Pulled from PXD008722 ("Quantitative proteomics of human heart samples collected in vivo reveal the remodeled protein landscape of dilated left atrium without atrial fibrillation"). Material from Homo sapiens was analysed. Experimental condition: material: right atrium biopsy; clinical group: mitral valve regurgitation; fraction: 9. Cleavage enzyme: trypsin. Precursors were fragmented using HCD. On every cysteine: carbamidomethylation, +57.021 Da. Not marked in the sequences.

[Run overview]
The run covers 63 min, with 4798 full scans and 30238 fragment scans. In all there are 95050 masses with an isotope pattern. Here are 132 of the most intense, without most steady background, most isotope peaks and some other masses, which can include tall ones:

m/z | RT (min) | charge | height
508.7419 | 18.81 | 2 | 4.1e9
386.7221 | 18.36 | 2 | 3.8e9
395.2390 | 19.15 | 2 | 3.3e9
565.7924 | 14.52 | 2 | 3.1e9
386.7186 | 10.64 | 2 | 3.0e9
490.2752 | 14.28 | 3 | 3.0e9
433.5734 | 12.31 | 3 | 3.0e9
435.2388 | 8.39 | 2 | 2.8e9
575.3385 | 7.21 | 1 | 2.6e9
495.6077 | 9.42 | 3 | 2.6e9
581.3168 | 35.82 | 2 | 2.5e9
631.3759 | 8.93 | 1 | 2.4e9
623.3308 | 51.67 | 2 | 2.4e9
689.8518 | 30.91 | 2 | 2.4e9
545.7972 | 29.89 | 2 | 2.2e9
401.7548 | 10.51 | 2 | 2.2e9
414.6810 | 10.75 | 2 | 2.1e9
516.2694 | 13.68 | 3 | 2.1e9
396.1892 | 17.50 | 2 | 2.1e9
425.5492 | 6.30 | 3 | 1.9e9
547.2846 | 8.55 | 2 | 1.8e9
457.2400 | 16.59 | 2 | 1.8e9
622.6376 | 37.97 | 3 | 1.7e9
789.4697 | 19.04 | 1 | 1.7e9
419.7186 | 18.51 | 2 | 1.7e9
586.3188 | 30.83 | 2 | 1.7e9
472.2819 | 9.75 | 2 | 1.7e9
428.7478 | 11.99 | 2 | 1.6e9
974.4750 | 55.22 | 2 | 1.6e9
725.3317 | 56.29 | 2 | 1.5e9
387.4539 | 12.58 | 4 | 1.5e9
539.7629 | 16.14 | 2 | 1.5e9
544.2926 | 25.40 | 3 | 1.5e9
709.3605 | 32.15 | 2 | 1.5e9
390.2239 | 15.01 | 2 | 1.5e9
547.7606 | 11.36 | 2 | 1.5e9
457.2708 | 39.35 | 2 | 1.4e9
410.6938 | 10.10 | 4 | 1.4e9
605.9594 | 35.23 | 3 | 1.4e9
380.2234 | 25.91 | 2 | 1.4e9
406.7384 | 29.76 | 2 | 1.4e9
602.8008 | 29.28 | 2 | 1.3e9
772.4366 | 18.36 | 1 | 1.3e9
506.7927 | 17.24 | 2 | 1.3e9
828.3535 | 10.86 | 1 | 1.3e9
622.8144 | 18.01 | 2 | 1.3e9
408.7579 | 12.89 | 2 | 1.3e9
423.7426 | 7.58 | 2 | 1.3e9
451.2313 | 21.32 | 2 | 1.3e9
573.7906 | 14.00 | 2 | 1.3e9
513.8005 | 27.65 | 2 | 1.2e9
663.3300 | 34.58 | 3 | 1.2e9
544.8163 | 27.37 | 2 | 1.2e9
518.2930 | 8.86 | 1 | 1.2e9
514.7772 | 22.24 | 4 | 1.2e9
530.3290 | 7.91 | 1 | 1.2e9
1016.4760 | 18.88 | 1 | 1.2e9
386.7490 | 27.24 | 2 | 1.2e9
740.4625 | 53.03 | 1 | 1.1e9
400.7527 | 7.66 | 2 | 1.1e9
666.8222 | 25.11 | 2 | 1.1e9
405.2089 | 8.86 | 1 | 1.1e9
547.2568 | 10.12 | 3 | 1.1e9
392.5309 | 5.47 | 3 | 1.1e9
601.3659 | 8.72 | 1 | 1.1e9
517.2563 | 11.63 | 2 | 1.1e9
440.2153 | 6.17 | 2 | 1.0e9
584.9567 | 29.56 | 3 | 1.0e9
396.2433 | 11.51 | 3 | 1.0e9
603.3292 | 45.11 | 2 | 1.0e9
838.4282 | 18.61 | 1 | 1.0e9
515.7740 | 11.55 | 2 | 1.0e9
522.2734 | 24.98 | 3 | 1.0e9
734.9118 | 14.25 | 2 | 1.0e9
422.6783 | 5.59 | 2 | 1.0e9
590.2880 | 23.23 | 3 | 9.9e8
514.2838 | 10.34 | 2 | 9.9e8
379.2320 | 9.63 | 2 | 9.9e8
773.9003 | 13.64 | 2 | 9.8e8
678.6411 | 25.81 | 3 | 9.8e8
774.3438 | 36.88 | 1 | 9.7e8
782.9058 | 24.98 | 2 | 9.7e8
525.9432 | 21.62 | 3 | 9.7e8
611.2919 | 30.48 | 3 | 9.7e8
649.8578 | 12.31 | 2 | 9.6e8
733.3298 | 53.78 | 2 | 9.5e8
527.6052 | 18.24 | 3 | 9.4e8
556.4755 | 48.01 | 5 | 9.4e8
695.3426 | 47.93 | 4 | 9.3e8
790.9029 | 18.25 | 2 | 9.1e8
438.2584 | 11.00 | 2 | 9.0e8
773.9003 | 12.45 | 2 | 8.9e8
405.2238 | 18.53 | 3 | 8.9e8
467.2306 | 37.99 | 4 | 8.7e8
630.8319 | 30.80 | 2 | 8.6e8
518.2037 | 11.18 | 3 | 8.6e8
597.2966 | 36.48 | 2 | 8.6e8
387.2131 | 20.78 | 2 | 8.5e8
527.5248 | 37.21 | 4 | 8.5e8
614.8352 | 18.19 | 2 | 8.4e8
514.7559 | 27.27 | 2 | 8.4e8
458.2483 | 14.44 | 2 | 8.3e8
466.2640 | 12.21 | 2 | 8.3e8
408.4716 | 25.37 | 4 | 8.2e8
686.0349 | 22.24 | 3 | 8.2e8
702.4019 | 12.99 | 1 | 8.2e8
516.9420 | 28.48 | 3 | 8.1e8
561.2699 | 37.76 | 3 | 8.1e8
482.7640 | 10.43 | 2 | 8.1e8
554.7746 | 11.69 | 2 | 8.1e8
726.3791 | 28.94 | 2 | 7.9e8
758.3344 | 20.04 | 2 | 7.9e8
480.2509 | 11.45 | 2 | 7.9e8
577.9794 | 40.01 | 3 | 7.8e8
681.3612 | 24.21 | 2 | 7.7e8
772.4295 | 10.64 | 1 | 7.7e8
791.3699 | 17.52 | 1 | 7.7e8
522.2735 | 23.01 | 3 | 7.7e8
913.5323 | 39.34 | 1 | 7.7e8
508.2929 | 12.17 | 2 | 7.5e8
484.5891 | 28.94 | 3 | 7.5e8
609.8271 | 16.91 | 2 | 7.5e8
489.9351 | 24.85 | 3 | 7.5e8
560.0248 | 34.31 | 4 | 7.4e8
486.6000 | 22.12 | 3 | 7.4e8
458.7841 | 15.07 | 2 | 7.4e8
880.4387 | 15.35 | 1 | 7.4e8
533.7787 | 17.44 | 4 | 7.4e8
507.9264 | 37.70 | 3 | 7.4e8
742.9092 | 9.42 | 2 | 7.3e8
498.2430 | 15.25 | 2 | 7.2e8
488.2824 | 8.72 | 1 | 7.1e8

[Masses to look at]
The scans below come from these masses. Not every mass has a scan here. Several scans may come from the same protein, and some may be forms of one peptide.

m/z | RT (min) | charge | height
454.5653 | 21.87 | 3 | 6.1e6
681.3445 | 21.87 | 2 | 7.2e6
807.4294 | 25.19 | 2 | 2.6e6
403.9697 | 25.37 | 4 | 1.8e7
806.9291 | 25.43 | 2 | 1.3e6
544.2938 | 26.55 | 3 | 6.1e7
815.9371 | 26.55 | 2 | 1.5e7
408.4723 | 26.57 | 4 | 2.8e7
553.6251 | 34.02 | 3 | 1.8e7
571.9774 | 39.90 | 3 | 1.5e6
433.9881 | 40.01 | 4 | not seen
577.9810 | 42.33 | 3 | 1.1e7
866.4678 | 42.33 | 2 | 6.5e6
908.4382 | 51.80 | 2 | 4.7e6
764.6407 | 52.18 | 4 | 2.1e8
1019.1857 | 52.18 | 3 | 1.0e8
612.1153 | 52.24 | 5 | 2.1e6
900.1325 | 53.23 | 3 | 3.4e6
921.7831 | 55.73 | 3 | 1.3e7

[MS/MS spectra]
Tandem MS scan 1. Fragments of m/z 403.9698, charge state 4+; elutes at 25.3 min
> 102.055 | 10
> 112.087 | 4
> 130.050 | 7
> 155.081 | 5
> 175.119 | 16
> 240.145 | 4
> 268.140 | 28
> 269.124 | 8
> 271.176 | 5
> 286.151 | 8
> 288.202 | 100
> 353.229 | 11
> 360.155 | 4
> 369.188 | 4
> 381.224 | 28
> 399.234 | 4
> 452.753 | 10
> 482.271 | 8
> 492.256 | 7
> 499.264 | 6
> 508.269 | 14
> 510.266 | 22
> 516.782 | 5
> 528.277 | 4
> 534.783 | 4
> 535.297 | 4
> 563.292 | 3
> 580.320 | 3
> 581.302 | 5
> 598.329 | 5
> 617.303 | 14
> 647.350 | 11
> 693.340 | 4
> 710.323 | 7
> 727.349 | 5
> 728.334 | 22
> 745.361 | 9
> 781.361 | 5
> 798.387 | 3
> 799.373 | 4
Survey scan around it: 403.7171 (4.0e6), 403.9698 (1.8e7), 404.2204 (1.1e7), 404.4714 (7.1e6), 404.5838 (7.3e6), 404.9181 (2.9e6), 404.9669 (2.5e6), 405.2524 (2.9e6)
Peptide call: ERLE(-h2o)AQTRPFDIR
Conf.: probable
Alternative assignments: nothing close
Source protein: Myosin-6 (MYH6, P13533)
Fragment assignments: 102.055 -> a1; 112.087 -> imm(R-NH3); 175.119 -> y1; 268.140 -> b2-H2O; 269.124 -> b2-NH3; 271.176 -> y2-NH3; 286.151 -> b2; 288.202 -> y2; 360.155 -> internal PFD; 381.224 -> b3-H2O; 399.234 -> b3; 452.753 -> y7^2; 482.271 -> a4; 492.256 -> b4-H2O; 508.269 -> y8-NH3^2; 510.266 -> b4; 516.782 -> y8^2; 563.292 -> b5-H2O; 581.302 -> b5; 647.350 -> y5

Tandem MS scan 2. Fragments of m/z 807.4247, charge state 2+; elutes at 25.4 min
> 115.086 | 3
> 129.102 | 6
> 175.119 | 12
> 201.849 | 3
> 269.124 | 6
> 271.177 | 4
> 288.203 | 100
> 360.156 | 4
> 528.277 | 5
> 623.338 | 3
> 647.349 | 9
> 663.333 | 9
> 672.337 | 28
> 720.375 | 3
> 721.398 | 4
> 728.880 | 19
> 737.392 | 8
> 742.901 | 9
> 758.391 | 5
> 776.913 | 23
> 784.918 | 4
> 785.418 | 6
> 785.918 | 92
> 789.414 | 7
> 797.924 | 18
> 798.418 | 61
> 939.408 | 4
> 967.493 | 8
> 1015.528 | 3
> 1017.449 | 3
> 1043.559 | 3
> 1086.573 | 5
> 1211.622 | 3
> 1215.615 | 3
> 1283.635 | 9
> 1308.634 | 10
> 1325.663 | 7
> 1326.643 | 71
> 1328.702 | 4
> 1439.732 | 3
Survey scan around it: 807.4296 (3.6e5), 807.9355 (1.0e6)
Relative to scan 1, this peptide measures about 0.98 Da heavier. Shared peaks include that scan's y1, y2 and y5.
Peptide call: ERLEAQ(-nh3)TRPFDIR
Conf.: likely
Alternative assignments: nothing close
Source protein: Myosin-6 (MYH6, P13533), if the peptide is right
Fragment assignments: 175.119 -> y1; 269.124 -> b2-NH3; 271.177 -> y2-NH3; 288.203 -> y2; 360.156 -> internal PFD; 528.277 -> b4; 647.349 -> y5; 720.375 -> b12^2; 742.901 -> y12^2; 798.418 -> parent-H2O^2; 967.493 -> b8; 1015.528 -> y8; 1086.573 -> y9; 1211.622 -> b10; 1215.615 -> y10; 1308.634 -> b11-H2O; 1326.643 -> b11; 1328.702 -> y11; 1439.732 -> b12

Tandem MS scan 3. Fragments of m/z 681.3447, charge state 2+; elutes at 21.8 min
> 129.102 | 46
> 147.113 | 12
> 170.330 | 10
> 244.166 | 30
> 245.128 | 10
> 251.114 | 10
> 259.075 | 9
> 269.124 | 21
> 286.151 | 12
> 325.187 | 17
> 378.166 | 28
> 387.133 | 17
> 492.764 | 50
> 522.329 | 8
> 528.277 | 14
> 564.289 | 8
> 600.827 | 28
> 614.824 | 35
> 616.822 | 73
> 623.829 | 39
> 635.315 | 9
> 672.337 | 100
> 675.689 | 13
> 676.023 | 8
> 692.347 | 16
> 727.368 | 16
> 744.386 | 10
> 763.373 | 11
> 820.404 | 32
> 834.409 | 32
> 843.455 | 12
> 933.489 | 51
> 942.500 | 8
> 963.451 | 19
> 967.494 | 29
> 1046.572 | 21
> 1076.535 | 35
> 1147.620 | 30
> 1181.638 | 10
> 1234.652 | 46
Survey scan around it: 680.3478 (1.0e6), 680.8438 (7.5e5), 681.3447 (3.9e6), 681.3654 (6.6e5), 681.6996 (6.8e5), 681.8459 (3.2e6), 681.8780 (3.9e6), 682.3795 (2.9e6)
Peptide call: ERLEAQTRPFD
Conf.: confident
Alternative assignments: nothing close
Source protein: Myosin-6 (MYH6, P13533) (or a close relative)
Fragment assignments: 245.128 -> internal PF; 269.124 -> b2-NH3; 286.151 -> b2; 378.166 -> y3; 492.764 -> b8^2; 528.277 -> b4; 614.824 -> b10^2; 616.822 -> y10^2; 635.315 -> y5; 672.337 -> parent-H2O^2; 727.368 -> b6; 763.373 -> y6; 834.409 -> y7; 963.451 -> y8; 967.494 -> b8-NH3; 1076.535 -> y9

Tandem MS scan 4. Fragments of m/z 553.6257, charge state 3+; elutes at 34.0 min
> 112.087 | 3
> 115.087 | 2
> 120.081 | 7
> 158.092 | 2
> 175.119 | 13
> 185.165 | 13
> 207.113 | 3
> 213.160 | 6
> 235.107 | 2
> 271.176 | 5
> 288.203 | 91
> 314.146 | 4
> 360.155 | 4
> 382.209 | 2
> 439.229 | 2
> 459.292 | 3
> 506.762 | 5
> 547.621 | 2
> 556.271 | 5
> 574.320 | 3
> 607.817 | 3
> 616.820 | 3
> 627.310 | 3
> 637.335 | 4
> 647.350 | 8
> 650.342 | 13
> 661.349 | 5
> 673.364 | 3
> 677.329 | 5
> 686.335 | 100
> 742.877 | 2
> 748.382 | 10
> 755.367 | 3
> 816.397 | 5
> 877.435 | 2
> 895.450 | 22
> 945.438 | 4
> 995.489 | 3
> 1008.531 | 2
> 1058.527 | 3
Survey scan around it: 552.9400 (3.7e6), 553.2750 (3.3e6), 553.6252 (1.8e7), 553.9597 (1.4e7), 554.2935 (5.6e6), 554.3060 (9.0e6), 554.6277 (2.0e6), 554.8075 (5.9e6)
Compared with scan 1, the neutral mass is about 46.01 Da heavier. The peaks in common include scan 1's y1, y2 and y5. Shifted by that mass: scan 1's b4 to 556.271, b5 to 627.310.
Peptide call: (fo)-ERLEAQTRPFDIR
Conf.: likely
Alternative assignments: nothing close
Source protein: Myosin-6 (MYH6, P13533), if the peptide is right
Fragment assignments: 112.087 -> imm(R-NH3); 120.081 -> imm(F); 158.092 -> y1-NH3; 175.119 -> y1; 271.176 -> y2-NH3; 288.203 -> y2; 314.146 -> b2; 360.155 -> internal PFD; 506.762 -> b8^2; 547.621 -> parent-H2O^3; 556.271 -> b4; 607.817 -> y10-H2O^2; 616.820 -> y10^2; 627.310 -> b5; 647.350 -> y5; 673.364 -> y11^2; 677.329 -> b11-H2O^2; 686.335 -> b11^2; 742.877 -> b12^2; 755.367 -> b6; 995.489 -> b8-NH3

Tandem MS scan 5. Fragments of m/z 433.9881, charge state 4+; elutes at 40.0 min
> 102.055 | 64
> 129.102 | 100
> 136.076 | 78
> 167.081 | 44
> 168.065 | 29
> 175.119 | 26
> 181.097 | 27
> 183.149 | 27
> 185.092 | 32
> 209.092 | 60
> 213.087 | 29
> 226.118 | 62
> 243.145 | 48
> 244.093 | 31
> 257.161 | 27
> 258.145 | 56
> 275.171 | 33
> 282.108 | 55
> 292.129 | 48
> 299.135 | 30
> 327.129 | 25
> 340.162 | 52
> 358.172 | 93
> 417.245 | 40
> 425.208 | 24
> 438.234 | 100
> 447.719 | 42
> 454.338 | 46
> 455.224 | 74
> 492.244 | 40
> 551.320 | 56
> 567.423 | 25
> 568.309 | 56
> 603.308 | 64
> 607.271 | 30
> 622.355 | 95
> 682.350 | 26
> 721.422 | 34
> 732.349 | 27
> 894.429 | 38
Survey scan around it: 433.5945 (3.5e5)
Peptide call: NKDPLNETVVALYQK via the M+1 peak
Conf.: confident
Alternative assignments: nothing close
Source protein: Myosin-6 (MYH6, P13533)
Fragment assignments: 102.055 -> imm(E); 129.102 -> y1-H2O; 136.076 -> imm(Y); 185.092 -> internal DP-CO; 213.087 -> internal DP; 226.118 -> b2-NH3; 243.145 -> b2; 244.093 -> internal NE; 257.161 -> y2-H2O; 258.145 -> y2-NH3; 275.171 -> y2; 292.129 -> internal YQ; 340.162 -> b3-H2O; 358.172 -> b3; 438.234 -> y3; 447.719 -> b8-H2O^2; 455.224 -> b4; 551.320 -> y4; 568.309 -> b5; 622.355 -> y5; 682.350 -> b6; 721.422 -> y6; 894.429 -> b8-H2O

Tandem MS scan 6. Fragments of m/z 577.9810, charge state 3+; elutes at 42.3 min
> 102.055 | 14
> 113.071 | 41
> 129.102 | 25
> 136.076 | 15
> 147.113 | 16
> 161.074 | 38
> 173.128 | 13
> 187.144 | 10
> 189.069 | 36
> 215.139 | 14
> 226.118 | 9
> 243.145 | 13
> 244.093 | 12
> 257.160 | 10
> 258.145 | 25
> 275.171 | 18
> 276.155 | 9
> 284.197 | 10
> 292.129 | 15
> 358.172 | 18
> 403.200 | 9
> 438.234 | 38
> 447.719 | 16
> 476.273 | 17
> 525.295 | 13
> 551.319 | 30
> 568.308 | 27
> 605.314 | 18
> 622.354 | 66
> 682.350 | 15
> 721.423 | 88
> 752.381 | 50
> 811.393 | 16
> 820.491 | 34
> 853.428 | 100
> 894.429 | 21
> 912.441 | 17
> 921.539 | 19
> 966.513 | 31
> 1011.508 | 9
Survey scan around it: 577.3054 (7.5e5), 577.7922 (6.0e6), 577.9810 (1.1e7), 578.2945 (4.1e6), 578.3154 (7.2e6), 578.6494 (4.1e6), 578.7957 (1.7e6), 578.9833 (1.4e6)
Peptide call: NKDPLNETVVALYQK
Conf.: confident
Alternative assignments: nothing close
Source protein: Myosin-6 (MYH6, P13533)
Fragment assignments: 102.055 -> imm(E); 113.071 -> b2-H2O^2; 129.102 -> y1-H2O; 136.076 -> imm(Y); 147.113 -> y1; 226.118 -> b2-NH3; 243.145 -> b2; 244.093 -> internal NE; 257.160 -> y2-H2O; 258.145 -> y2-NH3; 275.171 -> y2; 284.197 -> internal VAL; 292.129 -> internal YQ; 358.172 -> b3; 438.234 -> y3; 447.719 -> b8-H2O^2; 551.319 -> y4; 568.308 -> b5; 622.354 -> y5; 682.350 -> b6; 721.423 -> y6; 811.393 -> b7; 820.491 -> y7; 894.429 -> b8-H2O; 912.441 -> b8; 921.539 -> y8; 1011.508 -> b9
Another precursor seems to contribute: GMITFESIEK, 2+, precursor 577.79. Ions: 189.069 -> b2; 276.155 -> y2; 403.200 -> b4; 476.273 -> y4; 605.314 -> y5; 752.381 -> y6; 853.428 -> y7; 966.513 -> y8

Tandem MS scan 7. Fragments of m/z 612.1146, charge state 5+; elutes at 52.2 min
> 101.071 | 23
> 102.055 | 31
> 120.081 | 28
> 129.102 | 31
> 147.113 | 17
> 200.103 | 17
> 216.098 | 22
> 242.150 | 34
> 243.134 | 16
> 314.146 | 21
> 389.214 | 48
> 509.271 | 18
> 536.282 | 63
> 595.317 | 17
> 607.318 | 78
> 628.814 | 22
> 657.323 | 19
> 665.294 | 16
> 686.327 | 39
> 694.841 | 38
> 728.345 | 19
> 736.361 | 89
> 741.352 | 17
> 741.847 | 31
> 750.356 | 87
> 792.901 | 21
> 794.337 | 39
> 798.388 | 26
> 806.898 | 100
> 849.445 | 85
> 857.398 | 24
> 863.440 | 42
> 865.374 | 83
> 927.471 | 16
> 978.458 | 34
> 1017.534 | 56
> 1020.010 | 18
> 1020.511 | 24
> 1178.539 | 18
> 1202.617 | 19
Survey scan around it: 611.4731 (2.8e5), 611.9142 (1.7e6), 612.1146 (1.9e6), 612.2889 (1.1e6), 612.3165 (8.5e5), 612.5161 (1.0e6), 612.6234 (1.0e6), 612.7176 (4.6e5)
Peptide call: KDNANANKGTLEDQIIQANPALEAFGNAK via the M+1 peak
Conf.: confident
Alternative assignments: nothing close
Source protein: Myosin-6 (MYH6, P13533)
Fragment assignments: 101.071 -> imm(Q); 102.055 -> imm(E); 120.081 -> imm(F); 129.102 -> y1-H2O; 147.113 -> y1; 200.103 -> internal QA; 242.150 -> internal QI; 243.134 -> internal LE; 314.146 -> internal QAN; 389.214 -> y4; 509.271 -> y10^2; 536.282 -> y5; 607.318 -> y6; 628.814 -> b12^2; 657.323 -> y13-NH3^2; 686.327 -> b13^2; 736.361 -> y7; 741.352 -> b14-H2O^2; 741.847 -> b14-NH3^2; 750.356 -> b14^2; 798.388 -> b15-NH3^2; 806.898 -> b15^2; 849.445 -> y8; 863.440 -> b16^2; 927.471 -> b17^2; 1017.534 -> y10; 1020.010 -> b19^2; 1020.511 -> b19^2 M+1; 1202.617 -> y12

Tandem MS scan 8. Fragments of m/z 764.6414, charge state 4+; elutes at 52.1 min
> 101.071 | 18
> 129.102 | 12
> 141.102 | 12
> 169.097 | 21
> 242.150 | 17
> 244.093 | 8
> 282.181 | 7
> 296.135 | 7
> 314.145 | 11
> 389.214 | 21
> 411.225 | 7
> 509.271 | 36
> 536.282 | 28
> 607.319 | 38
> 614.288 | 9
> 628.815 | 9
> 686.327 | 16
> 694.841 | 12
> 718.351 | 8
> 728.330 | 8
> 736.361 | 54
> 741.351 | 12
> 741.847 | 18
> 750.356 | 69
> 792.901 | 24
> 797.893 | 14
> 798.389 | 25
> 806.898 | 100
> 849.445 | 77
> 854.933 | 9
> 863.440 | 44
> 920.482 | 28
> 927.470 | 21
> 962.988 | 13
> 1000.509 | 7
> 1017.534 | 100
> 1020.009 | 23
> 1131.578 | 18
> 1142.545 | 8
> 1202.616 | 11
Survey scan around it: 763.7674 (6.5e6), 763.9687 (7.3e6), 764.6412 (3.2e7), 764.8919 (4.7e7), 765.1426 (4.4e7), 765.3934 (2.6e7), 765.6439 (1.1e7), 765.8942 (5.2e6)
Peptide call: KDNANANKGTLEDQIIQANPALEAFGNAK
Conf.: confident
Alternative assignments: nothing close
Source protein: Myosin-6 (MYH6, P13533)
Fragment assignments: 101.071 -> imm(Q); 129.102 -> y1-H2O; 141.102 -> internal PA-CO; 169.097 -> internal PA; 242.150 -> internal QI; 244.093 -> internal DQ; 282.181 -> internal PAL; 314.145 -> internal QAN; 389.214 -> y4; 411.225 -> internal PALE; 509.271 -> y10^2; 536.282 -> y5; 607.319 -> y6; 614.288 -> b6; 628.815 -> b12^2; 686.327 -> b13^2; 718.351 -> y7-H2O; 728.330 -> b7; 736.361 -> y7; 741.351 -> b14-H2O^2; 741.847 -> b14-NH3^2; 750.356 -> b14^2; 797.893 -> b15-H2O^2; 798.389 -> b15-NH3^2; 806.898 -> b15^2; 849.445 -> y8; 854.933 -> b16-NH3^2; 863.440 -> b16^2; 920.482 -> y9; 927.470 -> b17^2; 962.988 -> b18^2; 1000.509 -> y10-NH3; 1017.534 -> y10; 1020.009 -> b19^2; 1131.578 -> y11; 1202.616 -> y12

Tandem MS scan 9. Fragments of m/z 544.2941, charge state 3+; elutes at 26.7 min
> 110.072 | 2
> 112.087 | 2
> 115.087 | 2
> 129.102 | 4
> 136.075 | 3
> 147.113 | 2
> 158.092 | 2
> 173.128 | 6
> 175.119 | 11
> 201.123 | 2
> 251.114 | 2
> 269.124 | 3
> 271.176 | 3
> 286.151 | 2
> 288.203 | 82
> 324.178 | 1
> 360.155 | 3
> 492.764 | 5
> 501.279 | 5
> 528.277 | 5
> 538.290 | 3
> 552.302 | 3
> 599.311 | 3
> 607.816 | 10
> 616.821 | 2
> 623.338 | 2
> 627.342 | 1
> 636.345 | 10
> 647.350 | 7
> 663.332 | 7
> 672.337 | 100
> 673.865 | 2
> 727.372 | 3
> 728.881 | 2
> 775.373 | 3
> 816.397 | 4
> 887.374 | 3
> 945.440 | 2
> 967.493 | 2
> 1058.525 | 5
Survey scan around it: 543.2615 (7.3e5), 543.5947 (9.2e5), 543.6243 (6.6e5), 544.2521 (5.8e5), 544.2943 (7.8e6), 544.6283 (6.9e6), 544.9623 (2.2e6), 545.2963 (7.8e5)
Compared with scan 1, this peptide measures about 18.01 Da heavier. Recurring here: that scan's b2, y1, y2 and y5. Shifted by that mass: that scan's b4 to 528.277, b5 to 599.311.
Peptide call: ERLEAQTRPFDIR
Conf.: confident
Alternative assignments: nothing close
Source protein: Myosin-6 (MYH6, P13533)
Fragment assignments: 112.087 -> imm(R-NH3); 158.092 -> y1-NH3; 175.119 -> y1; 269.124 -> b2-NH3; 271.176 -> y2-NH3; 286.151 -> b2; 288.203 -> y2; 324.178 -> y5^2; 360.155 -> internal PFD; 492.764 -> b8^2; 501.279 -> y12^3; 528.277 -> b4; 538.290 -> parent-H2O^3; 552.302 -> y9^2; 599.311 -> b5; 607.816 -> y10-H2O^2; 616.821 -> y10^2; 647.350 -> y5; 663.332 -> b11-H2O^2; 672.337 -> b11^2; 727.372 -> b6; 728.881 -> b12^2; 967.493 -> b8-NH3

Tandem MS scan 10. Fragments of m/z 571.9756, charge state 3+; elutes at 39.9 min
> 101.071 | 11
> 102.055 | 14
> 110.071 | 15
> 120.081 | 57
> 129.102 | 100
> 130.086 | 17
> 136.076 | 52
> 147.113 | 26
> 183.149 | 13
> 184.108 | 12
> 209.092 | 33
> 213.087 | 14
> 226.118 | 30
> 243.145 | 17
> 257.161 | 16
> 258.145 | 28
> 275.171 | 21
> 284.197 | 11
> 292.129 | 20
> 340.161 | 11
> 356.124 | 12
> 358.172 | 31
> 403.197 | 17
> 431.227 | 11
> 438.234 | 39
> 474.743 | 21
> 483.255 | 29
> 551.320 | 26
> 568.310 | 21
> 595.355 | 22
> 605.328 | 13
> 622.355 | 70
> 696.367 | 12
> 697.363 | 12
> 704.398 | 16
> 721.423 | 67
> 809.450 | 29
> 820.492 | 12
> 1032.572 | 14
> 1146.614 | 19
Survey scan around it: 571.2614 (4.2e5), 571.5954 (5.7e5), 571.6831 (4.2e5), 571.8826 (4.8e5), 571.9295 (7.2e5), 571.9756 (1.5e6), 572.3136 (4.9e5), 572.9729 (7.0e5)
Compared with scan 6, the neutral mass is about 18.02 Da lighter. The peaks in common include scan 6's b5, y1, y2, y3, y4, y5, y6 and y7.
Peptide call: NKDPLNET(-h2o)VVALYQK
Conf.: likely
Alternative assignments: NKDPLNE(-h2o)TVVALYQK (unlikely)
Positional isomers that this scan does not fully resolve.
Source protein: Myosin-6 (MYH6, P13533)
Fragment assignments for the first candidate: 101.071 -> imm(Q); 102.055 -> imm(E); 129.102 -> y1-H2O; 130.086 -> y1-NH3; 136.076 -> imm(Y); 147.113 -> y1; 213.087 -> internal DP; 226.118 -> b2-NH3; 243.145 -> b2; 257.161 -> y2-H2O; 258.145 -> y2-NH3; 275.171 -> y2; 284.197 -> internal VAL; 292.129 -> internal YQ; 340.161 -> b3-H2O; 358.172 -> b3; 438.234 -> y3; 551.320 -> y4; 568.310 -> b5; 605.328 -> y5-NH3; 622.355 -> y5; 704.398 -> y6-NH3; 721.423 -> y6; 820.492 -> y7; 1032.572 -> y9; 1146.614 -> y10

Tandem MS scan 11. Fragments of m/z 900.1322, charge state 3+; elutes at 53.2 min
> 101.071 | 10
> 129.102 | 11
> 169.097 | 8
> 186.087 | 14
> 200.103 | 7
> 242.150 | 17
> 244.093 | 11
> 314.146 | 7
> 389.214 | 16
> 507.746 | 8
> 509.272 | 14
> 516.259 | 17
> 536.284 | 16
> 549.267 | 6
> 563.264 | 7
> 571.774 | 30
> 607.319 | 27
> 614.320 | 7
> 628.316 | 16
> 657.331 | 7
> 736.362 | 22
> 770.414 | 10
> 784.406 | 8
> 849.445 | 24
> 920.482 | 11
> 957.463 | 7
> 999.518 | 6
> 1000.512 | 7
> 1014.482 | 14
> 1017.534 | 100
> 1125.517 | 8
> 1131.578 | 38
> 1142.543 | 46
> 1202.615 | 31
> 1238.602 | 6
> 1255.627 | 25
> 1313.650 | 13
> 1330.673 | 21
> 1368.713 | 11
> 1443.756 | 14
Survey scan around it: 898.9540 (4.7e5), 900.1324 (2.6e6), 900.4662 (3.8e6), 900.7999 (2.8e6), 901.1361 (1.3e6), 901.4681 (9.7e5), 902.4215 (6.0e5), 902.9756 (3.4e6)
Relative to scan 8, this peptide measures about 357.16 Da lighter. Recurring here: scan 8's y6, y7, y8, y9, y10, y10^2, y11 and y12. Shifted by that mass, divided by the ion's charge: scan 8's b13^2 to 507.746 (b10^2 here), b14^2 to 571.774 (b11^2 here), b15^2 to 628.316 (b12^2 here), b18^2 to 784.406 (b15^2 here).
Peptide call: ANANKGTLEDQIIQANPALEAFGNAK
Conf.: confident
Alternative assignments: nothing close
Source protein: Myosin-6 (MYH6, P13533)
Fragment assignments: 101.071 -> imm(Q); 129.102 -> y1-H2O; 169.097 -> internal PA; 186.087 -> b2; 200.103 -> internal QA; 242.150 -> internal QI; 244.093 -> internal DQ; 314.146 -> internal QAN; 389.214 -> y4; 507.746 -> b10^2; 509.272 -> y10^2; 536.284 -> y5; 563.264 -> b11-NH3^2; 571.774 -> b11^2; 607.319 -> y6; 628.316 -> b12^2; 657.331 -> b7; 736.362 -> y7; 770.414 -> b8; 784.406 -> b15^2; 849.445 -> y8; 920.482 -> y9; 999.518 -> y10-H2O; 1000.512 -> y10-NH3; 1014.482 -> b10; 1017.534 -> y10; 1125.517 -> b11-NH3; 1131.578 -> y11; 1142.543 -> b11; 1202.615 -> y12; 1238.602 -> b12-NH3; 1255.627 -> b12; 1313.650 -> y13-NH3; 1330.673 -> y13; 1368.713 -> b13; 1443.756 -> y14

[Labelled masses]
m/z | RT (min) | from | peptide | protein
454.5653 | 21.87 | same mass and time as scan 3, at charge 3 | ERLEAQTRPFD | MYH6 (or a close relative)
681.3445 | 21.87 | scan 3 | ERLEAQTRPFD | MYH6 (or a close relative)
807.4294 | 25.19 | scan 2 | ERLEAQ(-nh3)TRPFDIR (uncertain) | MYH6, if the peptide is right
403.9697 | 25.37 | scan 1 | ERLE(-h2o)AQTRPFDIR | MYH6
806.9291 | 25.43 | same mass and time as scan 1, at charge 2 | ERLE(-h2o)AQTRPFDIR | MYH6
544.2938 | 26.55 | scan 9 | ERLEAQTRPFDIR | MYH6
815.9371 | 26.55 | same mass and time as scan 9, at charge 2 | ERLEAQTRPFDIR | MYH6
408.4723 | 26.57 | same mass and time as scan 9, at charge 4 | ERLEAQTRPFDIR | MYH6
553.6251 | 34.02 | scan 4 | (fo)-ERLEAQTRPFDIR (uncertain) | MYH6, if the peptide is right
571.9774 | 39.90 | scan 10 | NKDPLNET(-h2o)VVALYQK (site uncertain) | MYH6
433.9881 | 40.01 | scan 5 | NKDPLNETVVALYQK via the M+1 peak | MYH6
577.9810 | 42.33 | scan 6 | NKDPLNETVVALYQK | MYH6
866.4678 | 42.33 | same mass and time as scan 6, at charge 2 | NKDPLNETVVALYQK | MYH6
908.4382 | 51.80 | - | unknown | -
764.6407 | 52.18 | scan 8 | KDNANANKGTLEDQIIQANPALEAFGNAK | MYH6
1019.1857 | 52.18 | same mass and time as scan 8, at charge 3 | KDNANANKGTLEDQIIQANPALEAFGNAK | MYH6
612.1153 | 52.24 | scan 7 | KDNANANKGTLEDQIIQANPALEAFGNAK via the M+1 peak | MYH6
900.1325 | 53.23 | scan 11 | ANANKGTLEDQIIQANPALEAFGNAK | MYH6
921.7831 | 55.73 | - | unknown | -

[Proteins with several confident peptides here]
- Scans 1, 3, 5, 6, 7, 8, 9, 10 and 11: 5 peptides of Myosin-6 (MYH6, P13533). These scans cover residues 22-34, 207-235 and 598-612 of its 1939 residues. 1 of the peptides could also come from a close relative. Scans 2 and 4 may belong here too.